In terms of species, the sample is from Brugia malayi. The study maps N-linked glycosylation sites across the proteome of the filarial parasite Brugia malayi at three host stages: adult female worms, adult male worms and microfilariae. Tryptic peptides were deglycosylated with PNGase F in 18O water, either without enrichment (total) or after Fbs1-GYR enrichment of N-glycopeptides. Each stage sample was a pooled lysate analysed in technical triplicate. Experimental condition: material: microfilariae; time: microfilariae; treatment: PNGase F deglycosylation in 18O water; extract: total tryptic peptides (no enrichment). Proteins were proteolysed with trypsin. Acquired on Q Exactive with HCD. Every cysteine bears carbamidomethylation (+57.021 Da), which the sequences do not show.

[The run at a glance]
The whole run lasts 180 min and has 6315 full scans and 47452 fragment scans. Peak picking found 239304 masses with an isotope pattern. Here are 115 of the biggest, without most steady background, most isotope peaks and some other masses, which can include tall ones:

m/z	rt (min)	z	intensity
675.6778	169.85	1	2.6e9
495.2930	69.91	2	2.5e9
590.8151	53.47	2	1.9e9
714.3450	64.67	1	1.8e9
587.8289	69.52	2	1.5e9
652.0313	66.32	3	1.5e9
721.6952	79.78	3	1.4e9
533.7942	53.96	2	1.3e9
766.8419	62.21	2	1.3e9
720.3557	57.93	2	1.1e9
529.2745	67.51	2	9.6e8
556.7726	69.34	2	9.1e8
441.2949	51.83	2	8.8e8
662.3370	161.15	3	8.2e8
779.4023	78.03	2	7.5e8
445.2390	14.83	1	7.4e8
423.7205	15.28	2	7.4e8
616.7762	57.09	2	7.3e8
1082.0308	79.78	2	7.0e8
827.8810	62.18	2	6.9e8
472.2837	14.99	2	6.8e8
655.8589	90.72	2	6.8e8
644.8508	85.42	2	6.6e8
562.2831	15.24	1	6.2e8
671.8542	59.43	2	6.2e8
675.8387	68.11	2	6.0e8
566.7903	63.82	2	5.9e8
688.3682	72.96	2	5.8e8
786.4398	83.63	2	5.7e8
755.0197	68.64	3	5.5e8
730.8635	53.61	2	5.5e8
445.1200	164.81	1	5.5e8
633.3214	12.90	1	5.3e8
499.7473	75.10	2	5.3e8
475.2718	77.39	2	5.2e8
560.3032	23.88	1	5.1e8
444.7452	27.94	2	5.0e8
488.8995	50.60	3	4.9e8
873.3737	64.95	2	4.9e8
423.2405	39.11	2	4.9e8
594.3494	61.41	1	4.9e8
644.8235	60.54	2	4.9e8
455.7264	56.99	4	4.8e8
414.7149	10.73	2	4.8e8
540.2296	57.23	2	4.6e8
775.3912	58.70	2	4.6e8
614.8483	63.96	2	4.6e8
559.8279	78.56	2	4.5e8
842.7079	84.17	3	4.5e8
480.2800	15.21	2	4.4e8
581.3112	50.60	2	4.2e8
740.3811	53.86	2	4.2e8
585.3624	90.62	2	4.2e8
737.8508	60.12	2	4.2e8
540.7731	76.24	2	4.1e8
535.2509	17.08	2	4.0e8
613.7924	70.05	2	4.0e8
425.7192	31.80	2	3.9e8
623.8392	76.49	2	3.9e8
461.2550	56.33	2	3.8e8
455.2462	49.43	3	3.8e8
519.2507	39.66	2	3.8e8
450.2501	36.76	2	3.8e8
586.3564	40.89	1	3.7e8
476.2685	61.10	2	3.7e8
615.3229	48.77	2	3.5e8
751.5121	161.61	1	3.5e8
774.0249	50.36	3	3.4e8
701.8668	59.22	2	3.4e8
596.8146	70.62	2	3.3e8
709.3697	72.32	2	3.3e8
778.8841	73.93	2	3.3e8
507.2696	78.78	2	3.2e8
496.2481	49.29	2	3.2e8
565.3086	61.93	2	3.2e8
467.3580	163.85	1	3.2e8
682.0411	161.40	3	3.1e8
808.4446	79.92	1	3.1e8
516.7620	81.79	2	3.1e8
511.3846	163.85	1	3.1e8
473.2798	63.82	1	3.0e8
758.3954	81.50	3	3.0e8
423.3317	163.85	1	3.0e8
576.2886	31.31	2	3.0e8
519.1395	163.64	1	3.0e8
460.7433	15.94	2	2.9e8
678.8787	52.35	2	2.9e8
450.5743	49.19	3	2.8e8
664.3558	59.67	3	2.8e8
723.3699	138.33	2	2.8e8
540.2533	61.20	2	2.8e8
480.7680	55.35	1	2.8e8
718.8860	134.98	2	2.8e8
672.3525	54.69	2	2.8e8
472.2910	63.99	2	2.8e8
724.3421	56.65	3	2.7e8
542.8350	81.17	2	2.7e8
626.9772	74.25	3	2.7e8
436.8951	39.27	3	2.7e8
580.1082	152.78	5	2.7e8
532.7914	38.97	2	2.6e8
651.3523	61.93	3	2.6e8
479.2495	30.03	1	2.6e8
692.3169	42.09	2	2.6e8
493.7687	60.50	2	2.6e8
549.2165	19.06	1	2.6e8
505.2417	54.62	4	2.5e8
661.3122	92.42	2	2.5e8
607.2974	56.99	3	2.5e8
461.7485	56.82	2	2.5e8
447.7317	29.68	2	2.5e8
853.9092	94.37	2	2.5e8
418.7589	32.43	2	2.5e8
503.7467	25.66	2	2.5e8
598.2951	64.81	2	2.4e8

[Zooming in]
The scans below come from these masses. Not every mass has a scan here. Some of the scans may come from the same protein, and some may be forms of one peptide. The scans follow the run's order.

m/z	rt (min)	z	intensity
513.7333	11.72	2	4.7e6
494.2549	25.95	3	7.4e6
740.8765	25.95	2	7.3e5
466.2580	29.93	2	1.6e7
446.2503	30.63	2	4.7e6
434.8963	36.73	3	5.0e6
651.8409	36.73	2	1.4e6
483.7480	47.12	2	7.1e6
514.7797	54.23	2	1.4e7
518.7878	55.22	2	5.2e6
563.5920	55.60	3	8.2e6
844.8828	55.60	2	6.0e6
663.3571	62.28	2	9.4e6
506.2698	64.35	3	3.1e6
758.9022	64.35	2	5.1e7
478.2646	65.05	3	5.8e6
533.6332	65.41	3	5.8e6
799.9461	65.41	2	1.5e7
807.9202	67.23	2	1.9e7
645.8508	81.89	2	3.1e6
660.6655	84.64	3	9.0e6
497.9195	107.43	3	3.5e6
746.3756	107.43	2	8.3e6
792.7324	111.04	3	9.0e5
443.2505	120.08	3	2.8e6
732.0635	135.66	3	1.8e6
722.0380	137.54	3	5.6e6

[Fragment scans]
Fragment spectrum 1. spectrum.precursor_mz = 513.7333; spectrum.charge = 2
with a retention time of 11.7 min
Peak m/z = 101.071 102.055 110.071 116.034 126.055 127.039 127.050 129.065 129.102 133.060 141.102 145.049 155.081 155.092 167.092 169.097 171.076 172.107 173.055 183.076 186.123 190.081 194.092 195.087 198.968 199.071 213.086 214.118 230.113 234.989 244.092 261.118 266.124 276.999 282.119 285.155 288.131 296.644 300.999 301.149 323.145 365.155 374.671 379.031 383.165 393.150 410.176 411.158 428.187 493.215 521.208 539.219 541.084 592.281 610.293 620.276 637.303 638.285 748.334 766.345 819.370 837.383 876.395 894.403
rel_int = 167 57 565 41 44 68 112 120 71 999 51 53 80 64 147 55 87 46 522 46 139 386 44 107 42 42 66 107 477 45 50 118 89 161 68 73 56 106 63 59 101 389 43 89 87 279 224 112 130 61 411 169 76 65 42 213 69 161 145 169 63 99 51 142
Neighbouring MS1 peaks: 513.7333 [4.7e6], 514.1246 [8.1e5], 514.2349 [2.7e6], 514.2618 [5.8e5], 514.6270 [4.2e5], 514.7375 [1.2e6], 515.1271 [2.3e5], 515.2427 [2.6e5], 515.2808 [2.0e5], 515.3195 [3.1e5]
Assigned peaks:
y1+	133.060
imm H	110.071
y2-NH3+	173.055
b5-H2O+	521.208
y2+	190.081
b4-H2O+	393.150
internal SGHQ	410.176
b6-H2O+	620.276
b5+	539.219
b7+	766.345
imm Q	101.071
b6+	638.285
internal GH-CO	167.092
b7-H2O+	748.334
b9+	894.403
internal AG	129.065
y3+	261.118
b4+	411.158
internal GH	195.087
internal GHQ	323.145
b8+	837.383
internal HQ	266.124
a4+	383.165
internal SGH	282.119
b8-H2O+	819.370
a1+	102.055
b9-H2O+	876.395
y3-NH3+	244.092
b7-H2O++	374.671
a6+	610.293
b2-H2O+	199.071
y1-NH3+	116.034
Putative peptide: ESGHQVQAGN
Chance of being right: 0.99
From: T-complex protein 1 subunit gamma (bma-cct-3, A0A0K0IYP4)

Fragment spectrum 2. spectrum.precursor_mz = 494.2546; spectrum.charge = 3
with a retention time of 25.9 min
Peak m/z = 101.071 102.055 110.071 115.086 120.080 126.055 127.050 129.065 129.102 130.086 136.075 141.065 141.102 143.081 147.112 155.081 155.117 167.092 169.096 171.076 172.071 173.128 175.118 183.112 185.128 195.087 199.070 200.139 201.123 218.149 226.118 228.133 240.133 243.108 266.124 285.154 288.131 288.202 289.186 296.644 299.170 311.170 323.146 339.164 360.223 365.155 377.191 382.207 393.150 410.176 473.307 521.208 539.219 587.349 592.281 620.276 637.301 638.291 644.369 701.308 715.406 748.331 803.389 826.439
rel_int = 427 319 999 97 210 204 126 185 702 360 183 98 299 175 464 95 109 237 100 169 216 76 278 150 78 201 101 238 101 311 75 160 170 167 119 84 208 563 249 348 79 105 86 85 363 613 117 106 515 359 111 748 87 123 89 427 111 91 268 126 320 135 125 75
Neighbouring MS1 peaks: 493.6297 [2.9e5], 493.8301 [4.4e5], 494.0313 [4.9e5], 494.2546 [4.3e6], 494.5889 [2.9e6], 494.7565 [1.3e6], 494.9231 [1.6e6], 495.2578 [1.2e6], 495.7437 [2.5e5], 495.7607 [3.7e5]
Compared with scan 1, the neutral mass is about 454.29 Da heavier. Shared peaks include scan 1's b5+ and b6+. Shifted by that mass: that scan's y1+ to 587.349 (y6+ here), y2+ to 644.369 (y7+ here), y3+ to 715.406 (y8+ here).
Assigned peaks:
imm H	110.071
b5-H2O+	521.208
y1-H2O+	129.102
b4-H2O+	393.150
y1+	147.112
imm Q	101.071
b6-H2O+	620.276
y4+	360.223
y1-NH3+	130.086
internal SGHQ	410.176
y8+	715.406
a1+	102.055
y2+	218.149
y7+	644.369
y3+	289.186
y2-H2O+	200.139
internal GH-CO	167.092
internal GN	172.071
internal GH	195.087
internal AG	129.065
internal AA	143.081
internal AGN	243.108
internal QV	228.133
b7-H2O+	748.331
y6+	587.349
internal HQ	266.124
y5+	473.307
y2-NH3+	201.123
b2-H2O+	199.070
internal AA-CO	115.086
b6+	638.291
b5+	539.219
internal GHQ	323.146
internal GNI	285.154
internal VQA	299.170
internal IA	185.128
y9-NH3+	826.439
Putative peptide: ESGHQVQAGNIAAAK
Chance of being right: 0.99
From: T-complex protein 1 subunit gamma (bma-cct-3, A0A0K0IYP4)

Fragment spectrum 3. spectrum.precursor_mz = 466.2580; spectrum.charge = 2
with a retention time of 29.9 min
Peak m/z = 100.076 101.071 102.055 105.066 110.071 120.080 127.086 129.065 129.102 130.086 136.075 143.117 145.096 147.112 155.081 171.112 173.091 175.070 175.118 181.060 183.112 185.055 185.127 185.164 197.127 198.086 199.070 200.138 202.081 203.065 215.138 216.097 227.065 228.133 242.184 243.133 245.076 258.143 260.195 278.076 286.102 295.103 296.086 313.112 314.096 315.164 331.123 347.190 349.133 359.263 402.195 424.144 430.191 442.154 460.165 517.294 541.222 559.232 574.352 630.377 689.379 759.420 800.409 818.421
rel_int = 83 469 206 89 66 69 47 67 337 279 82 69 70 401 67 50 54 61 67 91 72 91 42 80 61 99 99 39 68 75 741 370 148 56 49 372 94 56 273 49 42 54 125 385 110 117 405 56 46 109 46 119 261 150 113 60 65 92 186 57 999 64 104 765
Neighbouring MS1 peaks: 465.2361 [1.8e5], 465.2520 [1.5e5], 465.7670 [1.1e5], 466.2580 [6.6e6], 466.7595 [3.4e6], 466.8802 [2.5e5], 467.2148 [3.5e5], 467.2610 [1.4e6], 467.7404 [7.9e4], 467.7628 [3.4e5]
Assigned peaks:
y6+	689.379
y7+	818.421
a2+	215.138
imm Q	101.071
internal DSQ	331.123
y1+	147.112
internal DSQ-H2O	313.112
b2+	243.133
internal SQ	216.097
y1-H2O+	129.102
y1-NH3+	130.086
y2+	260.195
internal DSQV	430.191
imm E	102.055
y5+	574.352
internal ED-H2O	227.065
internal SQV	315.164
internal EDSQ	460.165
y3+	359.263
y7-H2O+	800.409
internal SQ-H2O	198.086
internal ED	245.076
internal DS-H2O	185.055
internal DS	203.065
internal DS-CO	175.070
internal QV	228.133
y2-H2O+	242.184
internal QV-CO	200.138
Putative peptide: IEDSQVIK
Chance of being right: 0.99
From: T-complex protein 1 subunit gamma (bma-cct-3, A0A0K0IYP4)

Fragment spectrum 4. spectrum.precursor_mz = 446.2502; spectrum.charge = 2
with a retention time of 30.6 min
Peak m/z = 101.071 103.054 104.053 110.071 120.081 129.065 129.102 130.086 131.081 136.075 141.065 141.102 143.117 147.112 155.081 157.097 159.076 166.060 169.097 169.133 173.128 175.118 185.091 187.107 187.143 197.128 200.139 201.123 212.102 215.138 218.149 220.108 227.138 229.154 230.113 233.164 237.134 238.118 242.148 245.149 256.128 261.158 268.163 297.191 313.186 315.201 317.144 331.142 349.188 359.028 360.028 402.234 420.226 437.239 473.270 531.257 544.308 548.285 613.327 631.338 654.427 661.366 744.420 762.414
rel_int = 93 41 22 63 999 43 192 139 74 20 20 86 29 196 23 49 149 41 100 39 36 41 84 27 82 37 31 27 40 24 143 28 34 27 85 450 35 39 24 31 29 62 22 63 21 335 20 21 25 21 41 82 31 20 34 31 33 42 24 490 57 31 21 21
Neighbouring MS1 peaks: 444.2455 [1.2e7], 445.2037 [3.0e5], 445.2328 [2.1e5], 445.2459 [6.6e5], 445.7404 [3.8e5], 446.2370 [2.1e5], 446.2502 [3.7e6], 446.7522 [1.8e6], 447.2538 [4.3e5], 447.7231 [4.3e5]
Assigned peaks:
imm F	120.081
y7+	631.338
a2+	233.164
y3+	315.201
y1+	147.112
y1-H2O+	129.102
internal SA	159.076
y2+	218.149
y1-NH3+	130.086
internal PA	169.097
internal PA-CO	141.102
internal SAA	230.113
internal SP	185.091
y4+	402.234
internal SA-CO	131.081
y3-H2O+	297.191
b2+	261.158
internal SP-CO	157.097
internal SAA-H2O	212.102
internal ASP-H2O	238.118
y5+	473.270
y6+	544.308
y2-H2O+	200.139
internal ASP	256.128
y2-NH3+	201.123
y7-H2O+	613.327
y8+	744.420
internal SAAS	317.144
prec-H2O++	437.239
internal SA-H2O	141.065
Putative peptide: FISAASPAK
Chance of being right: 0.99
From: Bm3347 (Bm3347, A0A0H5S1Z9)

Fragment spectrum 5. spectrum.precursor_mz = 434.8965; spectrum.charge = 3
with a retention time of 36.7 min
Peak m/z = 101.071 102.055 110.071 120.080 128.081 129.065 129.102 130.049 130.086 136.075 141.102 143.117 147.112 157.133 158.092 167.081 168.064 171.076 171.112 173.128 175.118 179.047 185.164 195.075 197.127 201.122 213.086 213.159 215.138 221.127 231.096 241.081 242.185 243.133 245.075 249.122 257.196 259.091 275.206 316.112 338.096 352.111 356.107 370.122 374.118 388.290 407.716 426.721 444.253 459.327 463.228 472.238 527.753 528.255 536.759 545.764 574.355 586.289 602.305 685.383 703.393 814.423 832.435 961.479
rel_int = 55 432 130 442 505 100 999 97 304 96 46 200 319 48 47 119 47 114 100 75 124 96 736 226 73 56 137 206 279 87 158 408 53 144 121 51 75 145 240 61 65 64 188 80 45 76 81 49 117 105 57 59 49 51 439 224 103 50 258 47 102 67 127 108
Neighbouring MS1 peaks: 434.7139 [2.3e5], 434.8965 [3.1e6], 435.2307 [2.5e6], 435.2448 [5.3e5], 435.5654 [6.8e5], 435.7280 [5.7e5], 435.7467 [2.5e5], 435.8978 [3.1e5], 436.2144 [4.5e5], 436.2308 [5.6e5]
Assigned peaks:
y1-H2O+	129.102
a2+	185.164
y9-H2O++	536.759
imm E	102.055
y1+	147.112
y1-NH3+	130.086
y10++	602.305
y2+	275.206
y9++	545.764
b2+	213.159
internal EED-H2O	356.107
y7+	832.435
y8+	961.479
y4+	459.327
y5+	574.355
y6+	703.393
y7-H2O++	407.716
y3+	388.290
y2-H2O+	257.196
y7-H2O+	814.423
internal EDA	316.112
y8-H2O++	472.238
y6-H2O+	685.383
internal EED	374.118
Putative peptide: VLEEEEDAIKK
Chance of being right: 0.99
From: T-complex protein 1 subunit gamma (bma-cct-3, A0A0K0IYP4)

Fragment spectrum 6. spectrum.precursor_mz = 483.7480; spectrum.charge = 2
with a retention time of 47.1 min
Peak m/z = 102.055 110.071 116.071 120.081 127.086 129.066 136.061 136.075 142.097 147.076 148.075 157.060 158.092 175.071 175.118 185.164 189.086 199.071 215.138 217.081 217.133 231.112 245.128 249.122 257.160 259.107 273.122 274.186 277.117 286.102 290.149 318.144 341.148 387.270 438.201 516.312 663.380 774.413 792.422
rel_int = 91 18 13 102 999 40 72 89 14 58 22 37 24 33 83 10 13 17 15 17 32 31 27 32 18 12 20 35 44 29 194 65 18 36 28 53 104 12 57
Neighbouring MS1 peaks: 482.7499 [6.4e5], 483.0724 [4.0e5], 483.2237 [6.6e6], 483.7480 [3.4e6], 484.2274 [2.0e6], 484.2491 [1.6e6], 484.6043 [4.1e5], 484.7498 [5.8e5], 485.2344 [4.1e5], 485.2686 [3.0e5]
Assigned peaks:
y5+	663.380
imm F	120.081
imm E	102.055
y1+	175.118
a2+	147.076
y6+	792.422
y4+	516.312
b2-H2O+	157.060
y3+	387.270
y2+	274.186
b2+	175.071
b3-H2O+	286.102
y1-NH3+	158.092
y2-NH3+	257.160
y6-H2O+	774.413
Putative peptide: SSEFEIVR
Chance of being right: 0.99
From: BMA-ARP-1 (Bma-arp-1, A0A0J9XUT5)

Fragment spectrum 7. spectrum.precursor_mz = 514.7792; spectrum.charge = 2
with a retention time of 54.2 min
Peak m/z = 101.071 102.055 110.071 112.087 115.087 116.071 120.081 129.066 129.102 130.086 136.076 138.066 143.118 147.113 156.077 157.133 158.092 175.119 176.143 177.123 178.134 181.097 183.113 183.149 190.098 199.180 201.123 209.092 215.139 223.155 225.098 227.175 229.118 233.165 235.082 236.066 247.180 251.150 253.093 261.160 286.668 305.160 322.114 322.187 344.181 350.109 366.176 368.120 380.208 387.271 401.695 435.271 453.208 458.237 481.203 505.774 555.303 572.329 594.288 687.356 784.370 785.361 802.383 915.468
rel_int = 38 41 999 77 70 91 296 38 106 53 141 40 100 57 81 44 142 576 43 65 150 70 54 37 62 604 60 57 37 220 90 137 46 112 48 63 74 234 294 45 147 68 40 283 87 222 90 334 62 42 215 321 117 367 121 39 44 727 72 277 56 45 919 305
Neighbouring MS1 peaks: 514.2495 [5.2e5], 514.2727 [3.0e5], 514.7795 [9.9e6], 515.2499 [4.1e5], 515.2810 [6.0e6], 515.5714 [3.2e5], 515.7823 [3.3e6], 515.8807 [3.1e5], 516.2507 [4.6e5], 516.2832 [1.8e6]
Assigned peaks:
imm H	110.071
y6+	802.383
y4+	572.329
a2+	199.180
y1+	175.119
y7++	458.237
internal DDH	368.120
y3+	435.271
y7+	915.468
imm F	120.081
internal DH	253.093
y2+	322.187
y5+	687.356
internal HL	251.150
internal HL-CO	223.155
y6++	401.695
y4++	286.668
y1-NH3+	158.092
b2+	227.175
internal LDDH	481.203
internal LF-CO	233.165
internal DHL	366.176
internal DH-CO	225.098
y5++	344.181
imm R-NH3	112.087
b5+	594.288
y2-NH3+	305.160
internal LD-CO	201.123
y6-H2O+	784.370
internal LD	229.118
internal LF	261.160
y6-NH3+	785.361
y4-NH3+	555.303
prec-H2O++	505.774
Putative peptide: ILDDHLFR
Chance of being right: 0.99
From: Bm3347 (Bm3347, A0A0H5S1Z9)

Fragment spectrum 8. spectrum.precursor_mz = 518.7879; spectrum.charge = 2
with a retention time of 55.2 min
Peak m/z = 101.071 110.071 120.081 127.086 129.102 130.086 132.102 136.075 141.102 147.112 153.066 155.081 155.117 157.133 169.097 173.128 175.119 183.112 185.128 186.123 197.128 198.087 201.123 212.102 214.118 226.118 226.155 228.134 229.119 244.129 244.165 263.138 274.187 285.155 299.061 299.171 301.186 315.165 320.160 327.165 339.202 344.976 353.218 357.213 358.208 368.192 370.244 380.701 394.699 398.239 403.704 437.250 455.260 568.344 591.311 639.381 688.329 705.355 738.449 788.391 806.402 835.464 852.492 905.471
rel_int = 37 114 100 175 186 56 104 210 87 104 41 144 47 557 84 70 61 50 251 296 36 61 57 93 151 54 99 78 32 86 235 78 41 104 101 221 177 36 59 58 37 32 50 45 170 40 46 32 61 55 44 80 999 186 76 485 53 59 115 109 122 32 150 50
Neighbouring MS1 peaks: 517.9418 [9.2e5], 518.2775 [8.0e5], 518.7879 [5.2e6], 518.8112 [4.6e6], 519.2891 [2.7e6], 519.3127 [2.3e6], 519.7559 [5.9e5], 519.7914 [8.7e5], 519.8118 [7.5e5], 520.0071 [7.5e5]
Assigned peaks: none
Putative peptide: no reliable match
Several fragments fit a peptide of similar m/z: ALNVAIPGGPK, 2+, precursor 518.81. Ions: y1+ 147.112, b2+ 185.128, y2+ 244.165, b3+ 299.171, y3+ 301.186, y4+ 358.208, b4+ 398.239, y5+ 455.260, y6+ 568.344, y7+ 639.381, y8+ 738.449, y9+ 852.492

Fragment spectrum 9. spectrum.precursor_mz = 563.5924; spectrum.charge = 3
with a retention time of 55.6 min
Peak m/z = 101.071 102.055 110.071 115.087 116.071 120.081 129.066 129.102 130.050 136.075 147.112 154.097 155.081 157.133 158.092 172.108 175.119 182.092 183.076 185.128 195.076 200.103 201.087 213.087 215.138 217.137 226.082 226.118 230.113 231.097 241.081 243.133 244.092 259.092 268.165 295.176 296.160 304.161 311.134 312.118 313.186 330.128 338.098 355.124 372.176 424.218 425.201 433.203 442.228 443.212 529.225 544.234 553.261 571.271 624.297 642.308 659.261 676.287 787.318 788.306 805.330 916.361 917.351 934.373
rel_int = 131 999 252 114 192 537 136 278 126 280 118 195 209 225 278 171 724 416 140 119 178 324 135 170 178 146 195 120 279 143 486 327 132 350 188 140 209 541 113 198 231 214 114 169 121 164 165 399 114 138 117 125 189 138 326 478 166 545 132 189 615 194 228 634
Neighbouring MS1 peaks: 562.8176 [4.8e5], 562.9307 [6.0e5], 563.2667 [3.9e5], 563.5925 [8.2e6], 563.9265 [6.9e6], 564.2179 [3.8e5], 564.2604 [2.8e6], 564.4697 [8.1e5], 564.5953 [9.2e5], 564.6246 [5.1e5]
Assigned peaks:
imm E	102.055
y1+	175.119
y7+	934.373
y6+	805.330
y5+	676.287
y2+	304.161
internal EE-H2O	241.081
b6+	642.308
b2-H2O+	182.092
y3+	433.203
internal EE	259.092
internal IE	243.133
b6-H2O+	624.297
b2+	200.103
y1-NH3+	158.092
b3+	313.186
y7-NH3+	917.351
internal AI-CO	157.133
internal EEA	330.128
b3-NH3+	296.160
internal EEA-H2O	312.118
internal EN-H2O	226.082
y7-H2O+	916.361
y6-NH3+	788.306
b5-H2O+	553.261
internal IE-CO	215.138
a2+	172.108
y5-NH3+	659.261
b4-NH3+	425.201
b4-H2O+	424.218
internal EE-CO	231.097
b2-NH3+	183.076
b3-H2O+	295.176
internal AIEE	443.212
b5+	571.271
internal EA	201.087
internal EN	244.092
y6-H2O+	787.318
a1+	101.071
y4-H2O+	544.234
internal IEE	372.176
internal AI	185.128
b4+	442.228
Putative peptide: QAIEEAIEENEEER
Chance of being right: 0.99
From: Bm3347 (Bm3347, A0A0H5S1Z9)

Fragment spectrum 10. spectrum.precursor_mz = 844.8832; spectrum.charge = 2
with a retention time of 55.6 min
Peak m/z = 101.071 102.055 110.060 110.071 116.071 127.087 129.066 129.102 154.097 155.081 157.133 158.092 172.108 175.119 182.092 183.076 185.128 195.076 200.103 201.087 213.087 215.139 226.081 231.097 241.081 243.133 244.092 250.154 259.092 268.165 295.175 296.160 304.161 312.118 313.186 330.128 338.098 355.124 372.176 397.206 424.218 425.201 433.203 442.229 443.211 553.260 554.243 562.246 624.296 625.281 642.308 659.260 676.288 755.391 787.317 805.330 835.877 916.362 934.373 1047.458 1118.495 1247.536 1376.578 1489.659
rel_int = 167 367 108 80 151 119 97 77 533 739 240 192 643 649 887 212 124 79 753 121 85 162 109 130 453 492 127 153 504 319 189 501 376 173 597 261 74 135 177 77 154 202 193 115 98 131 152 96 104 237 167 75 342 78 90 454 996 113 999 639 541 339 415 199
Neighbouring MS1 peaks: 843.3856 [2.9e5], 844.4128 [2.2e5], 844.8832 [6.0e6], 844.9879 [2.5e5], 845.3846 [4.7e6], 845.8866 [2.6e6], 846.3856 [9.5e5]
The same neutral mass as scan 9, in a different charge state and at about the same time. The peaks in common include scan 9's b4+, b6+, y1+, y2+, y3+, y5+, y6+ and y7+.
Assigned peaks:
y7+	934.373
prec-H2O++	835.877
b2-H2O+	182.092
b2+	200.103
y1+	175.119
a2+	172.108
y8+	1047.458
b3+	313.186
y9+	1118.495
internal EE	259.092
b3-NH3+	296.160
internal IE	243.133
y6+	805.330
internal EE-H2O	241.081
y11+	1376.578
y2+	304.161
imm E	102.055
y5+	676.288
y10+	1247.536
internal EEA	330.128
internal AI-CO	157.133
b6-NH3+	625.281
b2-NH3+	183.076
b4-NH3+	425.201
y12+	1489.659
y3+	433.203
y1-NH3+	158.092
b3-H2O+	295.175
internal IEE	372.176
internal EEA-H2O	312.118
b6+	642.308
a1+	101.071
internal IE-CO	215.139
b4-H2O+	424.218
b5-NH3+	554.243
b5-H2O+	553.260
internal EE-CO	231.097
internal EN	244.092
internal AI	185.128
internal EA	201.087
b4+	442.229
y7-H2O+	916.362
internal EN-H2O	226.081
b6-H2O+	624.296
internal AIEE	443.211
y4+	562.246
y6-H2O+	787.317
b7+	755.391
y5-NH3+	659.260
Putative peptide: QAIEEAIEENEEER
Chance of being right: 0.99
From: Bm3347 (Bm3347, A0A0H5S1Z9)

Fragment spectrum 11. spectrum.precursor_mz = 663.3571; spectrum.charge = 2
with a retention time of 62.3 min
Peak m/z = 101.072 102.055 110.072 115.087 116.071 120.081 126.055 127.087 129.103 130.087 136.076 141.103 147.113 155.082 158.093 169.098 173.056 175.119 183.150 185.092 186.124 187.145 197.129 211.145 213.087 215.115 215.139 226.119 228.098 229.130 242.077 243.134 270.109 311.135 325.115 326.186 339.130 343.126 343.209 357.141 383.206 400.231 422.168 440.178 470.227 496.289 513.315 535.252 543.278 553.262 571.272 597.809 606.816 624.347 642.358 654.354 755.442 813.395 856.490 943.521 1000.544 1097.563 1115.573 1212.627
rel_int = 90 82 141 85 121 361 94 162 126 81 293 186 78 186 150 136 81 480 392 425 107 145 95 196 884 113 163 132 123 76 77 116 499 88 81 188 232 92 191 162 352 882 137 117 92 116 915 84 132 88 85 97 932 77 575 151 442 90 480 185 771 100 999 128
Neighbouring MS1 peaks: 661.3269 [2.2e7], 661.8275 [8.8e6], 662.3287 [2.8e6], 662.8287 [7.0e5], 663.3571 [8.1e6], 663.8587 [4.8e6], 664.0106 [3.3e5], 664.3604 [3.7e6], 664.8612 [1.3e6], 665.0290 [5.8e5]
Assigned peaks:
y11+	1115.573
y12++	606.816
y5+	513.315
internal PD	213.087
y4+	400.231
y10+	1000.544
y6+	642.358
internal PDG	270.109
y1+	175.119
y8+	856.490
y7+	755.442
internal PD-CO	185.092
a2+	183.150
y4-NH3+	383.206
b2+	211.145
y3+	343.209
y3-NH3+	326.186
internal PA-CO	141.103
internal GP	155.082
y9+	943.521
internal TL	215.139
internal GP-CO	127.087
internal PDGS	357.141
prec-H2O++	654.354
y1-NH3+	158.093
internal TL-CO	187.145
internal PA	169.098
internal GPA	226.119
a6+	543.278
y12+	1212.627
internal LE	243.134
y5-NH3+	496.289
y11-H2O+	1097.563
y12-H2O++	597.809
internal TL-H2O	197.129
b5+	470.227
b8+	813.395
b6-H2O+	553.262
b6+	571.272
imm E	102.055
internal DG	173.056
y6-H2O+	624.347
y2-NH3+	229.130
Putative peptide: LPDGSTLEIGPAR
Chance of being right: 0.99
From: BMA-ARP-1 (Bma-arp-1, A0A0J9XUT5)

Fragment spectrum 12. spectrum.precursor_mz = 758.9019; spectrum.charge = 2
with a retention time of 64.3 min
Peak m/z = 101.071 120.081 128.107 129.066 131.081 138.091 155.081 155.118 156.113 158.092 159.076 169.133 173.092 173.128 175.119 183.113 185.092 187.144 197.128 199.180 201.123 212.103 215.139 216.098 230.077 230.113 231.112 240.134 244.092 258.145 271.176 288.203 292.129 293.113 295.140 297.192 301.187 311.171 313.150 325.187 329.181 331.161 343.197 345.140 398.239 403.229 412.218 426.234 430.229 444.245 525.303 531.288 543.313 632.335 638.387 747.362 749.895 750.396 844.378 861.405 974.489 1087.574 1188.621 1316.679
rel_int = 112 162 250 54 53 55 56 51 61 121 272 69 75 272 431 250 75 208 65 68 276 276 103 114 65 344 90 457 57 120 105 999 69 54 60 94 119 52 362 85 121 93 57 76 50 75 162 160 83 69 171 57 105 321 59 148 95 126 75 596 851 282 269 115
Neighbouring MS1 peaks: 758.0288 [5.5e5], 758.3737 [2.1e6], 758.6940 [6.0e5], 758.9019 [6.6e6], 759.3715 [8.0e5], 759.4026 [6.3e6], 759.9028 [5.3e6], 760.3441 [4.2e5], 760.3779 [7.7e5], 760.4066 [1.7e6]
Assigned peaks:
y2+	288.203
y8+	974.489
y7+	861.405
b3-H2O+	240.134
y1+	175.119
internal TQ	230.113
y5+	632.335
y9+	1087.574
internal TQ-H2O	212.103
b2+	201.123
internal TG	159.076
a2+	173.128
y10+	1188.621
b2-H2O+	183.113
internal TI-CO	187.144
b6-H2O+	525.303
b5-H2O+	412.218
y6+	747.362
prec-H2O++ isotope	750.396
b4+	329.181
y1-NH3+	158.092
b3+	258.145
a4+	301.187
y12+	1316.679
internal QD-CO	216.098
imm Q	101.071
y2-NH3+	271.176
b6+	543.313
internal TI	215.139
prec-H2O++	749.895
internal TGAT	331.161
b5+	430.229
internal DTQ	345.140
internal AT	173.092
y7-NH3+	844.378
y3+	403.229
internal ND	230.077
internal TI-H2O	197.128
b7-H2O+	638.387
y4+	531.288
internal QD	244.092
internal GATI	343.197
internal AT-H2O	155.081
internal GA	129.066
internal TG-CO	131.081
b4-H2O+	311.171
Putative peptide: VTGATIINDTQDLR
Chance of being right: 0.99
From: T-complex protein 1 subunit gamma (bma-cct-3, A0A0K0IYP4)

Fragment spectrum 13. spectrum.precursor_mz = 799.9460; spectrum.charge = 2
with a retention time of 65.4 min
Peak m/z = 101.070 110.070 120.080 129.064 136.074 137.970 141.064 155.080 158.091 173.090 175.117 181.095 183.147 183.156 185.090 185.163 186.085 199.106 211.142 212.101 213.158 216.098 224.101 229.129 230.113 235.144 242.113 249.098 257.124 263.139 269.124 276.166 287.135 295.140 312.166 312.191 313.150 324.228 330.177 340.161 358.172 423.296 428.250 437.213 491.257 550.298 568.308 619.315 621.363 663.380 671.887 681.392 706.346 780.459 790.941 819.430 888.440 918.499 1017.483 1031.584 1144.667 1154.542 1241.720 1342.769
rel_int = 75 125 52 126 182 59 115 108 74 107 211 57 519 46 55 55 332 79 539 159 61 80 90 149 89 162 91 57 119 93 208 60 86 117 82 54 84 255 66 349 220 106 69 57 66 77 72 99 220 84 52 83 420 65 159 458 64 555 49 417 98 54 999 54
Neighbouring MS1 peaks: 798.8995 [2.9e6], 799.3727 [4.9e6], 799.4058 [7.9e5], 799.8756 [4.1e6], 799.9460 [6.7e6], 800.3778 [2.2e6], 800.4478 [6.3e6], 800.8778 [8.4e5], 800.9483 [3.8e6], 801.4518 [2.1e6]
Assigned peaks:
y11+	1241.720
y8+	918.499
internal PI	211.142
internal PI-CO	183.147
y7+	819.430
y6+	706.346
y9+	1031.584
b5-H2O+	340.161
b3+	186.085
internal PII	324.228
y11++	621.363
b5+	358.172
y1+	175.117
prec-H2O++	790.941
internal GAT-H2O	212.101
a4+	229.129
b2+	129.064
b4+	257.124
internal AT-H2O	155.080
internal AT	173.090
internal PIIV	423.296
y5+	619.315
y10+	1144.667
internal GAT	230.113
internal GGAT	287.135
b8-H2O+	663.380
b8+	681.392
internal SQ	216.098
internal TP	199.106
b7-H2O+	550.298
a2+	101.070
a3+	158.091
b7+	568.308
internal VLSQ	428.250
y4+	491.257
a5+	330.177
b9+	780.459
internal IV	213.158
y2+	276.166
internal TP-H2O	181.095
b6-H2O+	437.213
internal IV-CO	185.163
y12+	1342.769
internal TPI	312.191
y12++	671.887
Putative peptide: AGGATPIIVLSQNTTR
Chance of being right: 0.99
From: T-complex protein 1 subunit gamma (bma-cct-3, A0A0K0IYP4)

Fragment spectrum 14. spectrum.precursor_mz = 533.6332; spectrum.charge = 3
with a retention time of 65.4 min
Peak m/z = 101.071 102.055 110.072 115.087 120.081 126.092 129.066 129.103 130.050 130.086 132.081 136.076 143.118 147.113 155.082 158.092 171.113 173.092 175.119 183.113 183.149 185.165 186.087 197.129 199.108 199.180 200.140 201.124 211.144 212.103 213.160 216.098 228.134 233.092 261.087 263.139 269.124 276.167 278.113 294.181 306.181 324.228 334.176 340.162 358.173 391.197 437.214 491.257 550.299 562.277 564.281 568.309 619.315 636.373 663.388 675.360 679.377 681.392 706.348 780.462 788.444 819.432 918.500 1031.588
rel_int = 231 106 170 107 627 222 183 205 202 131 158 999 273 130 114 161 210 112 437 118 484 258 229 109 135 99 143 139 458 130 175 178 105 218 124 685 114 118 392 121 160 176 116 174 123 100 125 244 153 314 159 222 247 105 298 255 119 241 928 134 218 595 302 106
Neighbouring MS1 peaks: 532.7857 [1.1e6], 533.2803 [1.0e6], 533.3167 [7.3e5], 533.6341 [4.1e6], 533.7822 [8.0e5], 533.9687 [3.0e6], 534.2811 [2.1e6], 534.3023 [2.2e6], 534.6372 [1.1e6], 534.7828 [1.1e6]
Same neutral mass as scan 13, at another charge and at about the same time. The peaks in common include scan 13's y1+, y2+, y4+, y5+, y6+, y7+, y8+ and y9+.
Assigned peaks:
y6+	706.348
y7+	819.432
y1+	175.119
y8+	918.500
b8-H2O+	663.388
y5+	619.315
y4+	491.257
b8+	681.392
a2+	101.071
b3+	186.087
b7+	568.309
b2+	129.066
internal PII	324.228
b5-H2O+	340.162
a3+	158.092
b7-H2O+	550.299
b9+	780.462
b6-H2O+	437.214
b5+	358.173
y2+	276.167
y9+	1031.588
Putative peptide: AGGATPIIVLSQNTTR
Chance of being right: 0.99
From: T-complex protein 1 subunit gamma (bma-cct-3, A0A0K0IYP4)

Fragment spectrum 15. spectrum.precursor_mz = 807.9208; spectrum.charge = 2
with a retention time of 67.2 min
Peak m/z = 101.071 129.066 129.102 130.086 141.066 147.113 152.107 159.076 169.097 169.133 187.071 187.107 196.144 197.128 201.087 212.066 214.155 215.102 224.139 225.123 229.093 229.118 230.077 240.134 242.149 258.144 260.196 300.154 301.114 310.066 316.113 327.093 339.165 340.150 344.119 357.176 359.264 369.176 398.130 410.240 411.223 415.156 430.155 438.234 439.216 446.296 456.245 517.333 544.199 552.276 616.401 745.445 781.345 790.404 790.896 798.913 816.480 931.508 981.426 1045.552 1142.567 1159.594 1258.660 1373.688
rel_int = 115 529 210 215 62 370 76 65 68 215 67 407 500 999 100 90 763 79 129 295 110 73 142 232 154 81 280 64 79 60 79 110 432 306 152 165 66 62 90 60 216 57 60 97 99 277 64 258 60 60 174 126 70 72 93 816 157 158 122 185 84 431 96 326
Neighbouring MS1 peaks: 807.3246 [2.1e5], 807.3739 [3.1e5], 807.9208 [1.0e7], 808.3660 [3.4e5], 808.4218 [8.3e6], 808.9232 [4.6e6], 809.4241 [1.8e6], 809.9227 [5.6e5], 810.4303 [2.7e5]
Assigned peaks:
prec-H2O++	798.913
a2+	214.155
b3-H2O+	339.165
y11+	1159.594
internal SV	187.107
y1+	147.113
y13+	1373.688
b3-NH3+	340.150
b2-NH3+	225.123
y2+	260.196
y4+	446.296
y5+	517.333
internal VAS-H2O	240.134
y1-NH3+	130.086
y1-H2O+	129.102
y10+	1045.552
y6+	616.401
b3+	357.176
y9+	931.508
y8+	816.480
b2+	242.149
internal NND	344.119
internal ND	230.077
b2-H2O+	224.139
y7+	745.445
b9-H2O+	981.426
a1+	101.071
internal NN	229.093
internal AE	201.087
b4-NH3+	439.216
b4-H2O+	438.234
y12+	1258.660
y11-NH3+	1142.567
internal VAS	258.144
internal DV	215.102
internal NDA	301.114
internal DAE	316.113
internal ID	229.118
b7-H2O+	781.345
internal SV-H2O	169.097
internal DA	187.071
y3+	359.264
internal AS	159.076
b4+	456.245
internal AEV	300.154
internal AS-H2O	141.066
internal NDAE	430.155
b5-H2O+	552.276
internal NNDA	415.156
Putative peptide: QIDVNNDAEVASVIK
Chance of being right: 0.99
From: T-complex protein 1 subunit gamma (bma-cct-3, A0A0K0IYP4)

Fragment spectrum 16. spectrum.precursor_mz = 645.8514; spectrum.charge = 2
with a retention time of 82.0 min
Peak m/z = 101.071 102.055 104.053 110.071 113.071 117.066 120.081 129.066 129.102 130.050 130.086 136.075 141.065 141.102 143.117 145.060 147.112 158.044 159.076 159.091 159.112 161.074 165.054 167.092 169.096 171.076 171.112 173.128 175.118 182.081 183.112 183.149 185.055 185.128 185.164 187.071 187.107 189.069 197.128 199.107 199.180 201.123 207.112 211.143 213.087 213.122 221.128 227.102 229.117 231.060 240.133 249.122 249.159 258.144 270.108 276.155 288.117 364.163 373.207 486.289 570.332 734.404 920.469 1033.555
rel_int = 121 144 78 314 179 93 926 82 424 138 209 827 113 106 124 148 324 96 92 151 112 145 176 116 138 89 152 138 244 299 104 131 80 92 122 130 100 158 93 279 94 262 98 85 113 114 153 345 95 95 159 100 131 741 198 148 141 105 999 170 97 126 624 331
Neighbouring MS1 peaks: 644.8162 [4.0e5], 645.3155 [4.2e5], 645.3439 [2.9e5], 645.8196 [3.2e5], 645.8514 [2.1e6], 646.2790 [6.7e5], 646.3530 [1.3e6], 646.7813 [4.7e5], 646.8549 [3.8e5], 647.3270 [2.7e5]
Assigned peaks:
y3+	373.207
imm F	120.081
b3+	258.144
y8+	920.469
y1-H2O+	129.102
y9+	1033.555
y1+	147.112
y1-NH3+	130.086
internal GET-H2O	270.108
y4+	486.289
b3-H2O+	240.133
y2+	276.155
b2+	145.060
imm E	102.055
internal GET	288.117
y6+	734.404
a2+	117.066
Putative peptide: SGILGETFLPEK
Chance of being right: 0.99
From: Bm3347 (Bm3347, A0A0H5S1Z9)

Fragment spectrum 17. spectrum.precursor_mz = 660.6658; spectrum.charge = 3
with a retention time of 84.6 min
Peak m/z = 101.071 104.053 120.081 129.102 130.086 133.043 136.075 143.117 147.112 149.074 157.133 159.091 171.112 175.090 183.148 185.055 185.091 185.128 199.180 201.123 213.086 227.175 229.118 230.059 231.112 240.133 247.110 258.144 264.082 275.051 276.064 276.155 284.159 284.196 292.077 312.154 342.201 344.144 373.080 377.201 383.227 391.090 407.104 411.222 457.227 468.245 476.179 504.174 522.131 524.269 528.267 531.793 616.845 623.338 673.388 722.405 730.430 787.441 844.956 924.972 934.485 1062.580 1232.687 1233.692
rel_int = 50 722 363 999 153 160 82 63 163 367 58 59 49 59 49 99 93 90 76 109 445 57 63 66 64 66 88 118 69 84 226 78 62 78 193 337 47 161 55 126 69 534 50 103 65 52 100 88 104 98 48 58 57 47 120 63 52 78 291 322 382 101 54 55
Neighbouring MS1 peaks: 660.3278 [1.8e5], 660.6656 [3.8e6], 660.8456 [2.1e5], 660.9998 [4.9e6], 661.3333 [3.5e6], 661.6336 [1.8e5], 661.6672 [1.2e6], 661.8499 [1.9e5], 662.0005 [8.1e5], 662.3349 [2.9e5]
Assigned peaks:
y1-H2O+	129.102
imm M	104.053
internal CDD	391.090
internal PD	213.086
y8+	934.485
imm F	120.081
internal PDV	312.154
y16++	924.972
y15++	844.956
internal CD	276.064
b2+	292.077
y1+	147.112
internal DDI	344.144
imm C(cam)	133.043
y1-NH3+	130.086
y3+	377.201
y12++	673.388
y2-H2O+	258.144
internal DI-CO	201.123
b4+	522.131
internal PDVV	411.222
y9+	1062.580
y4+	524.269
internal PD-CO	185.091
internal IA	185.128
internal CDDI	504.174
internal IAV	284.196
y14++	787.441
y2+	276.155
internal II-CO	199.180
a2+	264.082
internal DDII	457.227
internal DI	229.118
internal AV-CO	143.117
y6+	722.405
internal IA-CO	157.133
y9++	531.793
internal II	227.175
y11++	616.845
y11+ isotope	1233.692
y11+	1232.687
b3+	407.104
internal AV	171.112
internal DII	342.201
y5+	623.338
Putative peptide: MCDDIIAVKPDVVFTEK
Chance of being right: 0.99
From: T-complex protein 1 subunit gamma (bma-cct-3, A0A0K0IYP4)

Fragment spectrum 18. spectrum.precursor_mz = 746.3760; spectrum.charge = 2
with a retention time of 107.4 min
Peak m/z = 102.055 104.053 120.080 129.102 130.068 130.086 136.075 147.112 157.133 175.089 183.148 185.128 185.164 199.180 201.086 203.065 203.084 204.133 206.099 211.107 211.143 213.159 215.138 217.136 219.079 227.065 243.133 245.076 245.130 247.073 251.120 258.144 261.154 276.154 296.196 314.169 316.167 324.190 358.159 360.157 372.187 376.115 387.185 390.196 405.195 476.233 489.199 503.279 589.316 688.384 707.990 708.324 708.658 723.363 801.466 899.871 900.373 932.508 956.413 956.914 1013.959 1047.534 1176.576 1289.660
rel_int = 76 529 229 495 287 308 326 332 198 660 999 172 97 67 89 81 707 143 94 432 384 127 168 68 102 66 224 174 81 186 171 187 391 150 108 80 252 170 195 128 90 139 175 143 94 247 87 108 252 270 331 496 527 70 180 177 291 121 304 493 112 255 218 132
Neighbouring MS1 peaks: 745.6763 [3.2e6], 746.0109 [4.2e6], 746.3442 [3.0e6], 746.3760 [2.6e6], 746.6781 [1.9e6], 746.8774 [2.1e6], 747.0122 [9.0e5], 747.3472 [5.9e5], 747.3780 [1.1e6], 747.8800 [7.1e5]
Assigned peaks:
b2+	203.084
a2+	175.089
imm M	104.053
y1-H2O+	129.102
y1+	147.112
y1-NH3+	130.086
y6+	688.384
y9+	1047.534
b3+	316.167
y5+	589.316
y4+	476.233
y10+	1176.576
internal LED	358.159
y2-H2O+	258.144
y7+	801.466
y3-H2O+	387.185
y2+	276.154
internal EDM	376.115
y11+	1289.660
internal DMI	360.157
y8+	932.508
y3+	405.195
internal LEDM	489.199
internal ALE	314.169
imm E	102.055
Putative peptide: MALEDMIVLAEEK
Chance of being right: 0.99
From: T-complex protein 1 subunit gamma (bma-cct-3, A0A0K0IYP4)

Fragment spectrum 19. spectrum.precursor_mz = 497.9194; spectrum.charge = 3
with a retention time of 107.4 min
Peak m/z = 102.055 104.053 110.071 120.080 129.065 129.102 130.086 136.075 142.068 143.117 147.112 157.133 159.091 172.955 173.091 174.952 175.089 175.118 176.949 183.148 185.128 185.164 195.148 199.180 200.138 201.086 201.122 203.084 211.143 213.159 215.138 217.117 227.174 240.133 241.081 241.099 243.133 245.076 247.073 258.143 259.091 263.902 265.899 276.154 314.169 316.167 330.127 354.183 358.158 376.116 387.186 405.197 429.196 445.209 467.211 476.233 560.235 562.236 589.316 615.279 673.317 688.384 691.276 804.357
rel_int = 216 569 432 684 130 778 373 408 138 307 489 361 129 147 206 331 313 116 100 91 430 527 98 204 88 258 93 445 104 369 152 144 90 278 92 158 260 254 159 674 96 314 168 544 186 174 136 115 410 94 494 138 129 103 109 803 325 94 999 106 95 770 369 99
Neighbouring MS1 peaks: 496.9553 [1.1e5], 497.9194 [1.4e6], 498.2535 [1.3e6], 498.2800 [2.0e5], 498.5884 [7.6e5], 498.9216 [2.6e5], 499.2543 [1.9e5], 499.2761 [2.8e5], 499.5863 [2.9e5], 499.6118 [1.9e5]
Same neutral mass as scan 18, at another charge and at about the same time. The peaks in common include scan 18's b2+, b3+, y1+, y2+, y3+, y4+, y5+ and y6+.
Assigned peaks:
y5+	589.316
y4+	476.233
y1-H2O+	129.102
y6+	688.384
y2-H2O+	258.143
imm M	104.053
y2+	276.154
internal IV-CO	185.164
y3-H2O+	387.186
y1+	147.112
b2+	203.084
internal AL	185.128
internal LED	358.158
y1-NH3+	130.086
internal IV	213.159
b6+	691.276
internal AL-CO	157.133
b5+	560.235
a2+	175.089
internal LE	243.133
internal AE	201.086
internal ED	245.076
imm E	102.055
internal AE-CO	173.091
internal ALE	314.169
b3+	316.167
internal DM	247.073
internal LE-CO	215.138
y3+	405.197
internal AEE	330.127
internal ALED	429.196
b4+	445.209
b7+	804.357
internal EE	259.091
internal EDM	376.116
internal EE-H2O	241.081
Putative peptide: MALEDMIVLAEEK
Chance of being right: 0.99
From: T-complex protein 1 subunit gamma (bma-cct-3, A0A0K0IYP4)

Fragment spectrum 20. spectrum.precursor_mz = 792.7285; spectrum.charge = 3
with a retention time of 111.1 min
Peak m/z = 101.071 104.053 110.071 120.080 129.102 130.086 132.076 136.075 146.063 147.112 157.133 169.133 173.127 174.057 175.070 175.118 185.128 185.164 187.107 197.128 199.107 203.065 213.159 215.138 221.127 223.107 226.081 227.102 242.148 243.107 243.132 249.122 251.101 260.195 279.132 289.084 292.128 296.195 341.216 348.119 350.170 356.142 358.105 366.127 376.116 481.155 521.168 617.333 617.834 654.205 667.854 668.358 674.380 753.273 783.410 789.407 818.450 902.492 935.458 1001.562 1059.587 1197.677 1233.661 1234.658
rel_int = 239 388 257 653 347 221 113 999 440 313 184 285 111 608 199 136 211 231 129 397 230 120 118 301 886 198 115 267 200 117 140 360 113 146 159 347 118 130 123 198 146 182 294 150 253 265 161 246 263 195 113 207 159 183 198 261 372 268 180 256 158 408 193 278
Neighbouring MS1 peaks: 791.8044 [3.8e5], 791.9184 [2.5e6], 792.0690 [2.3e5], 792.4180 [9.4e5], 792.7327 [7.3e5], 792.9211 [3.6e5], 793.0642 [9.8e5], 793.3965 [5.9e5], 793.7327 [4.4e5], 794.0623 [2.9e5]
Assigned peaks:
imm Y	136.075
b1+	174.057
a1+	146.063
y12+	1197.677
imm M	104.053
b2+	289.084
y1-H2O+	129.102
y1+	147.112
b3-H2O+	358.105
y9+	902.492
internal DSYD	481.155
y8+	789.407
y10+	1001.562
b3+	376.116
imm Q	101.071
y1-NH3+	130.086
a3+	348.119
b5+	654.205
b6+	753.273
b4-H2O+	521.168
y7+	674.380
internal DSY	366.127
y2+	260.195
internal PVV	296.195
Putative peptide: (ac)-MDSYDVIANQPVVIDNGSGVIK
Chance of being right: 0.99
From: BMA-ARP-1 (Bma-arp-1, A0A0J9XUT5)

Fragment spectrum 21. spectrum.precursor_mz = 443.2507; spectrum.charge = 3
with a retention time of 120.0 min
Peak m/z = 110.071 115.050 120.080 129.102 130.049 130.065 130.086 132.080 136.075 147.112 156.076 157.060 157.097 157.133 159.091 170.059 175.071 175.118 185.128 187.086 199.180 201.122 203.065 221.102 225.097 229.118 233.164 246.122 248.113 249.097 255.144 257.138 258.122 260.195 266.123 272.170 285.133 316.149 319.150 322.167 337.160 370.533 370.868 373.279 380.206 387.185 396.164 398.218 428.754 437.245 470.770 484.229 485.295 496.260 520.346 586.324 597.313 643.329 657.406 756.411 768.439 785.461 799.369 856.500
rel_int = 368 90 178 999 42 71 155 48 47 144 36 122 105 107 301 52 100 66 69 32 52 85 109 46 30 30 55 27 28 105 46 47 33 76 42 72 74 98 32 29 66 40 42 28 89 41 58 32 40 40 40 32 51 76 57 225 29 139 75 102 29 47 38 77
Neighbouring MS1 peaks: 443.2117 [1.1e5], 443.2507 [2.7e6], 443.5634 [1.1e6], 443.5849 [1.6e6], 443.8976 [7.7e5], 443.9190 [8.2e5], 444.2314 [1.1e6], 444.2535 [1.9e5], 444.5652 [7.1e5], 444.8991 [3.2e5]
Assigned peaks:
a2+	129.102
imm H	110.071
y10++	586.324
imm F	120.080
y1-NH3+	130.086
y1+	147.112
internal SD	203.065
internal LA-CO	157.133
b2+	157.097
internal SD-CO	175.071
internal SDL	316.149
internal DL-CO	201.122
y7+	856.500
y2+	260.195
y5+	657.406
internal HF	285.133
internal LA	185.128
internal AQH	337.160
y4+	520.346
y8++	485.295
y6+	785.461
internal HF-CO	257.138
internal QH	266.123
internal SDLA	387.185
prec-H2O+++	437.245
y7++	428.754
internal HFL	398.218
internal AQHF	484.229
internal DL	229.118
y6-NH3+	768.439
y3+	373.279
Putative peptide: GVSDLAQHFLLK
Chance of being right: 0.99
From: T-complex protein 1 subunit gamma (bma-cct-3, A0A0K0IYP4)

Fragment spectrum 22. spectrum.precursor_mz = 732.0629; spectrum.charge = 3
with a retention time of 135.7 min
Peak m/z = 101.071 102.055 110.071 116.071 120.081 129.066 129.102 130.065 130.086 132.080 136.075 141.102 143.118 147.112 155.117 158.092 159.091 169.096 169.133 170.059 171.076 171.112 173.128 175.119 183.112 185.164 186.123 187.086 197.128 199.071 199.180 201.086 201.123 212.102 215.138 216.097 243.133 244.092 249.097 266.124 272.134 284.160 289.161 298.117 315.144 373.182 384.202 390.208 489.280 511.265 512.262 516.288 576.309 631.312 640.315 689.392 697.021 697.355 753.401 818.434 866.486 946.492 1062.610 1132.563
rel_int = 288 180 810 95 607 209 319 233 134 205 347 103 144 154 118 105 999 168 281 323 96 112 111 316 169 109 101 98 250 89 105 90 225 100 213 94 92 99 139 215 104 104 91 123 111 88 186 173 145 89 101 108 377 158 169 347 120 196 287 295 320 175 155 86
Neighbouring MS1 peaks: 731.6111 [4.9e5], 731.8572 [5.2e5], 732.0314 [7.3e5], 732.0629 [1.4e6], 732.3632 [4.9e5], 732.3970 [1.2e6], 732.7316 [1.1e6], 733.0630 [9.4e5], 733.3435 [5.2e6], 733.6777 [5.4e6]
Assigned peaks:
imm W	159.091
imm H	110.071
imm F	120.081
y5+	576.309
y6+	689.392
b7+	866.486
y1+	175.119
y7+	818.434
imm Q	101.071
b6+	753.401
internal PV-CO	169.133
internal PV	197.128
internal LS	201.123
internal HQ	266.124
internal EL-CO	215.138
b3+	384.202
imm E	102.055
y8+	946.492
y3+	390.208
b5+	640.315
internal LS-H2O	183.112
b9+	1062.610
y4+	489.280
internal LS-CO	173.128
internal WQ	315.144
y1-NH3+	158.092
y2-NH3+	272.134
b4+	512.262
internal TN	216.097
internal EL	243.133
y2+	289.161
internal PVWQ	511.265
y3-NH3+	373.182
y9+	1132.563
Putative peptide: FVHQQLLPVWQELSVTNR
Chance of being right: 0.99
From: Bm1914 (Bm1914, A0A0H5S9M2)

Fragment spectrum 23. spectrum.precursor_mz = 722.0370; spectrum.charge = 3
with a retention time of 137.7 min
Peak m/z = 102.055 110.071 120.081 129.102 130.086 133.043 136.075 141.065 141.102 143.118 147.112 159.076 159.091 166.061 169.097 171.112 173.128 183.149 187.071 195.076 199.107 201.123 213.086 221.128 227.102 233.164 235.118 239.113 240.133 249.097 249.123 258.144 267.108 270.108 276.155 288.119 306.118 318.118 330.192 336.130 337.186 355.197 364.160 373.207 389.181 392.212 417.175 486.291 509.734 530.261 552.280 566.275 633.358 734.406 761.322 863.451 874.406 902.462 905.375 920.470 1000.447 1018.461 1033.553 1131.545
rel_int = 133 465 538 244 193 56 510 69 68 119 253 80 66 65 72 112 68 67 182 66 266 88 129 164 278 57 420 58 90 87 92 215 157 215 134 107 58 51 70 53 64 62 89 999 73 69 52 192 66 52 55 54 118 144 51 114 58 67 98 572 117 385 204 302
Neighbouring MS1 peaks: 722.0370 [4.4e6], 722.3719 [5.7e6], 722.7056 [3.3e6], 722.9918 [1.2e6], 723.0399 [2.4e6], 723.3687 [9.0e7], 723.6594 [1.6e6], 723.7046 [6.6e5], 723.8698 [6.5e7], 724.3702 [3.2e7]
Relative to scan 16, the neutral mass is about 873.40 Da heavier. Recurring here: scan 16's y1+, y2+, y3+, y4+, y6+, y8+ and y9+. Moved by the same mass: scan 16's b2+ to 1018.461 (b9+ here), b3+ to 1131.545 (b10+ here).
Assigned peaks:
y3+	373.207
y8+	920.470
imm F	120.081
imm Y	136.075
imm H	110.071
internal PH	235.118
b9+	1018.461
b10+	1131.545
internal PE	227.102
internal PE-CO	199.107
y1+	147.112
y1-H2O+	129.102
y2-H2O+	258.144
internal GET-H2O	270.108
y9+	1033.553
y1-NH3+	130.086
y4+	486.291
internal GE	187.071
internal TF-CO	221.128
internal HE	267.108
y6+	734.406
y2+	276.155
imm E	102.055
internal GI-CO	143.118
y5+	633.358
b9-H2O+	1000.447
y7+	863.451
internal GI	171.112
internal GET	288.119
internal TF	249.123
internal PHE	364.160
internal HE-H2O	249.097
internal GE-CO	159.076
b3-H2O+	330.192
y8-H2O+	902.462
a2+	183.149
b9++	509.734
y3-H2O+	355.197
internal HE-CO	239.113
b7+	874.406
b10++	566.275
internal PHESFY	761.322
Putative peptide: IPHESFYSGILGETFLPEK
Chance of being right: 0.99
From: Bm3347 (Bm3347, A0A0H5S1Z9)

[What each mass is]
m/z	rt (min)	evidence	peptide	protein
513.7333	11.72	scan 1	ESGHQVQAGN	bma-cct-3
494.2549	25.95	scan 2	ESGHQVQAGNIAAAK	bma-cct-3
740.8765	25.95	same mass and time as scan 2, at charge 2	ESGHQVQAGNIAAAK	bma-cct-3
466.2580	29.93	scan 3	IEDSQVIK	bma-cct-3
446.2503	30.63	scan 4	FISAASPAK	Bm3347 (A0A0H5S1Z9)
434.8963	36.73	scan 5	VLEEEEDAIKK	bma-cct-3
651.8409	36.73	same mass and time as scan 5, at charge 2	VLEEEEDAIKK	bma-cct-3
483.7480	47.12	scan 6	SSEFEIVR	Bma-arp-1
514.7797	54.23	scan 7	ILDDHLFR	Bm3347 (A0A0H5S1Z9)
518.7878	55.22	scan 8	no label	-
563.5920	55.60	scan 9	QAIEEAIEENEEER	Bm3347 (A0A0H5S1Z9)
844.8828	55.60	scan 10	QAIEEAIEENEEER	Bm3347 (A0A0H5S1Z9)
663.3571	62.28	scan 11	LPDGSTLEIGPAR	Bma-arp-1
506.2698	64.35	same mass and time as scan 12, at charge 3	VTGATIINDTQDLR	bma-cct-3
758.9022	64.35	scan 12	VTGATIINDTQDLR	bma-cct-3
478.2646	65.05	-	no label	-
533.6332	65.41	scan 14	AGGATPIIVLSQNTTR	bma-cct-3
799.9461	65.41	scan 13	AGGATPIIVLSQNTTR	bma-cct-3
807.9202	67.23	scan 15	QIDVNNDAEVASVIK	bma-cct-3
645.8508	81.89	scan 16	SGILGETFLPEK	Bm3347 (A0A0H5S1Z9)
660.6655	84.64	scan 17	MCDDIIAVKPDVVFTEK	bma-cct-3
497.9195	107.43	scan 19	MALEDMIVLAEEK	bma-cct-3
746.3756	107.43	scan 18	MALEDMIVLAEEK	bma-cct-3
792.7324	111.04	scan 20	(ac)-MDSYDVIANQPVVIDNGSGVIK	Bma-arp-1
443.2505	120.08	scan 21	GVSDLAQHFLLK	bma-cct-3
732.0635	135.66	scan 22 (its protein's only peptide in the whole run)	FVHQQLLPVWQELSVTNR	Bm1914 (A0A0H5S9M2) (rests on one peptide)
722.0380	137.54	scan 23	IPHESFYSGILGETFLPEK	Bm3347 (A0A0H5S1Z9)

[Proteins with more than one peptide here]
- Scans 1, 2, 3, 5, 12, 13, 14, 15, 17, 18, 19 and 21: 10 peptides of T-complex protein 1 subunit gamma (bma-cct-3, A0A0K0IYP4). These scans cover residues 4-34, 131-143, 147-161, 213-220, 271-310 and 330-343 of its 547 residues.
- Scans 4, 7, 9, 10, 16 and 23: 5 peptides of Bm3347 (Bm3347, A0A0H5S1Z9). These scans cover residues 35-67, 76-84 and 208-215 of its 402 residues.
- Scans 6, 11 and 20: 3 peptides of BMA-ARP-1 (Bma-arp-1, A0A0J9XUT5). These scans cover residues 1-22, 208-215 and 243-255 of its 376 residues.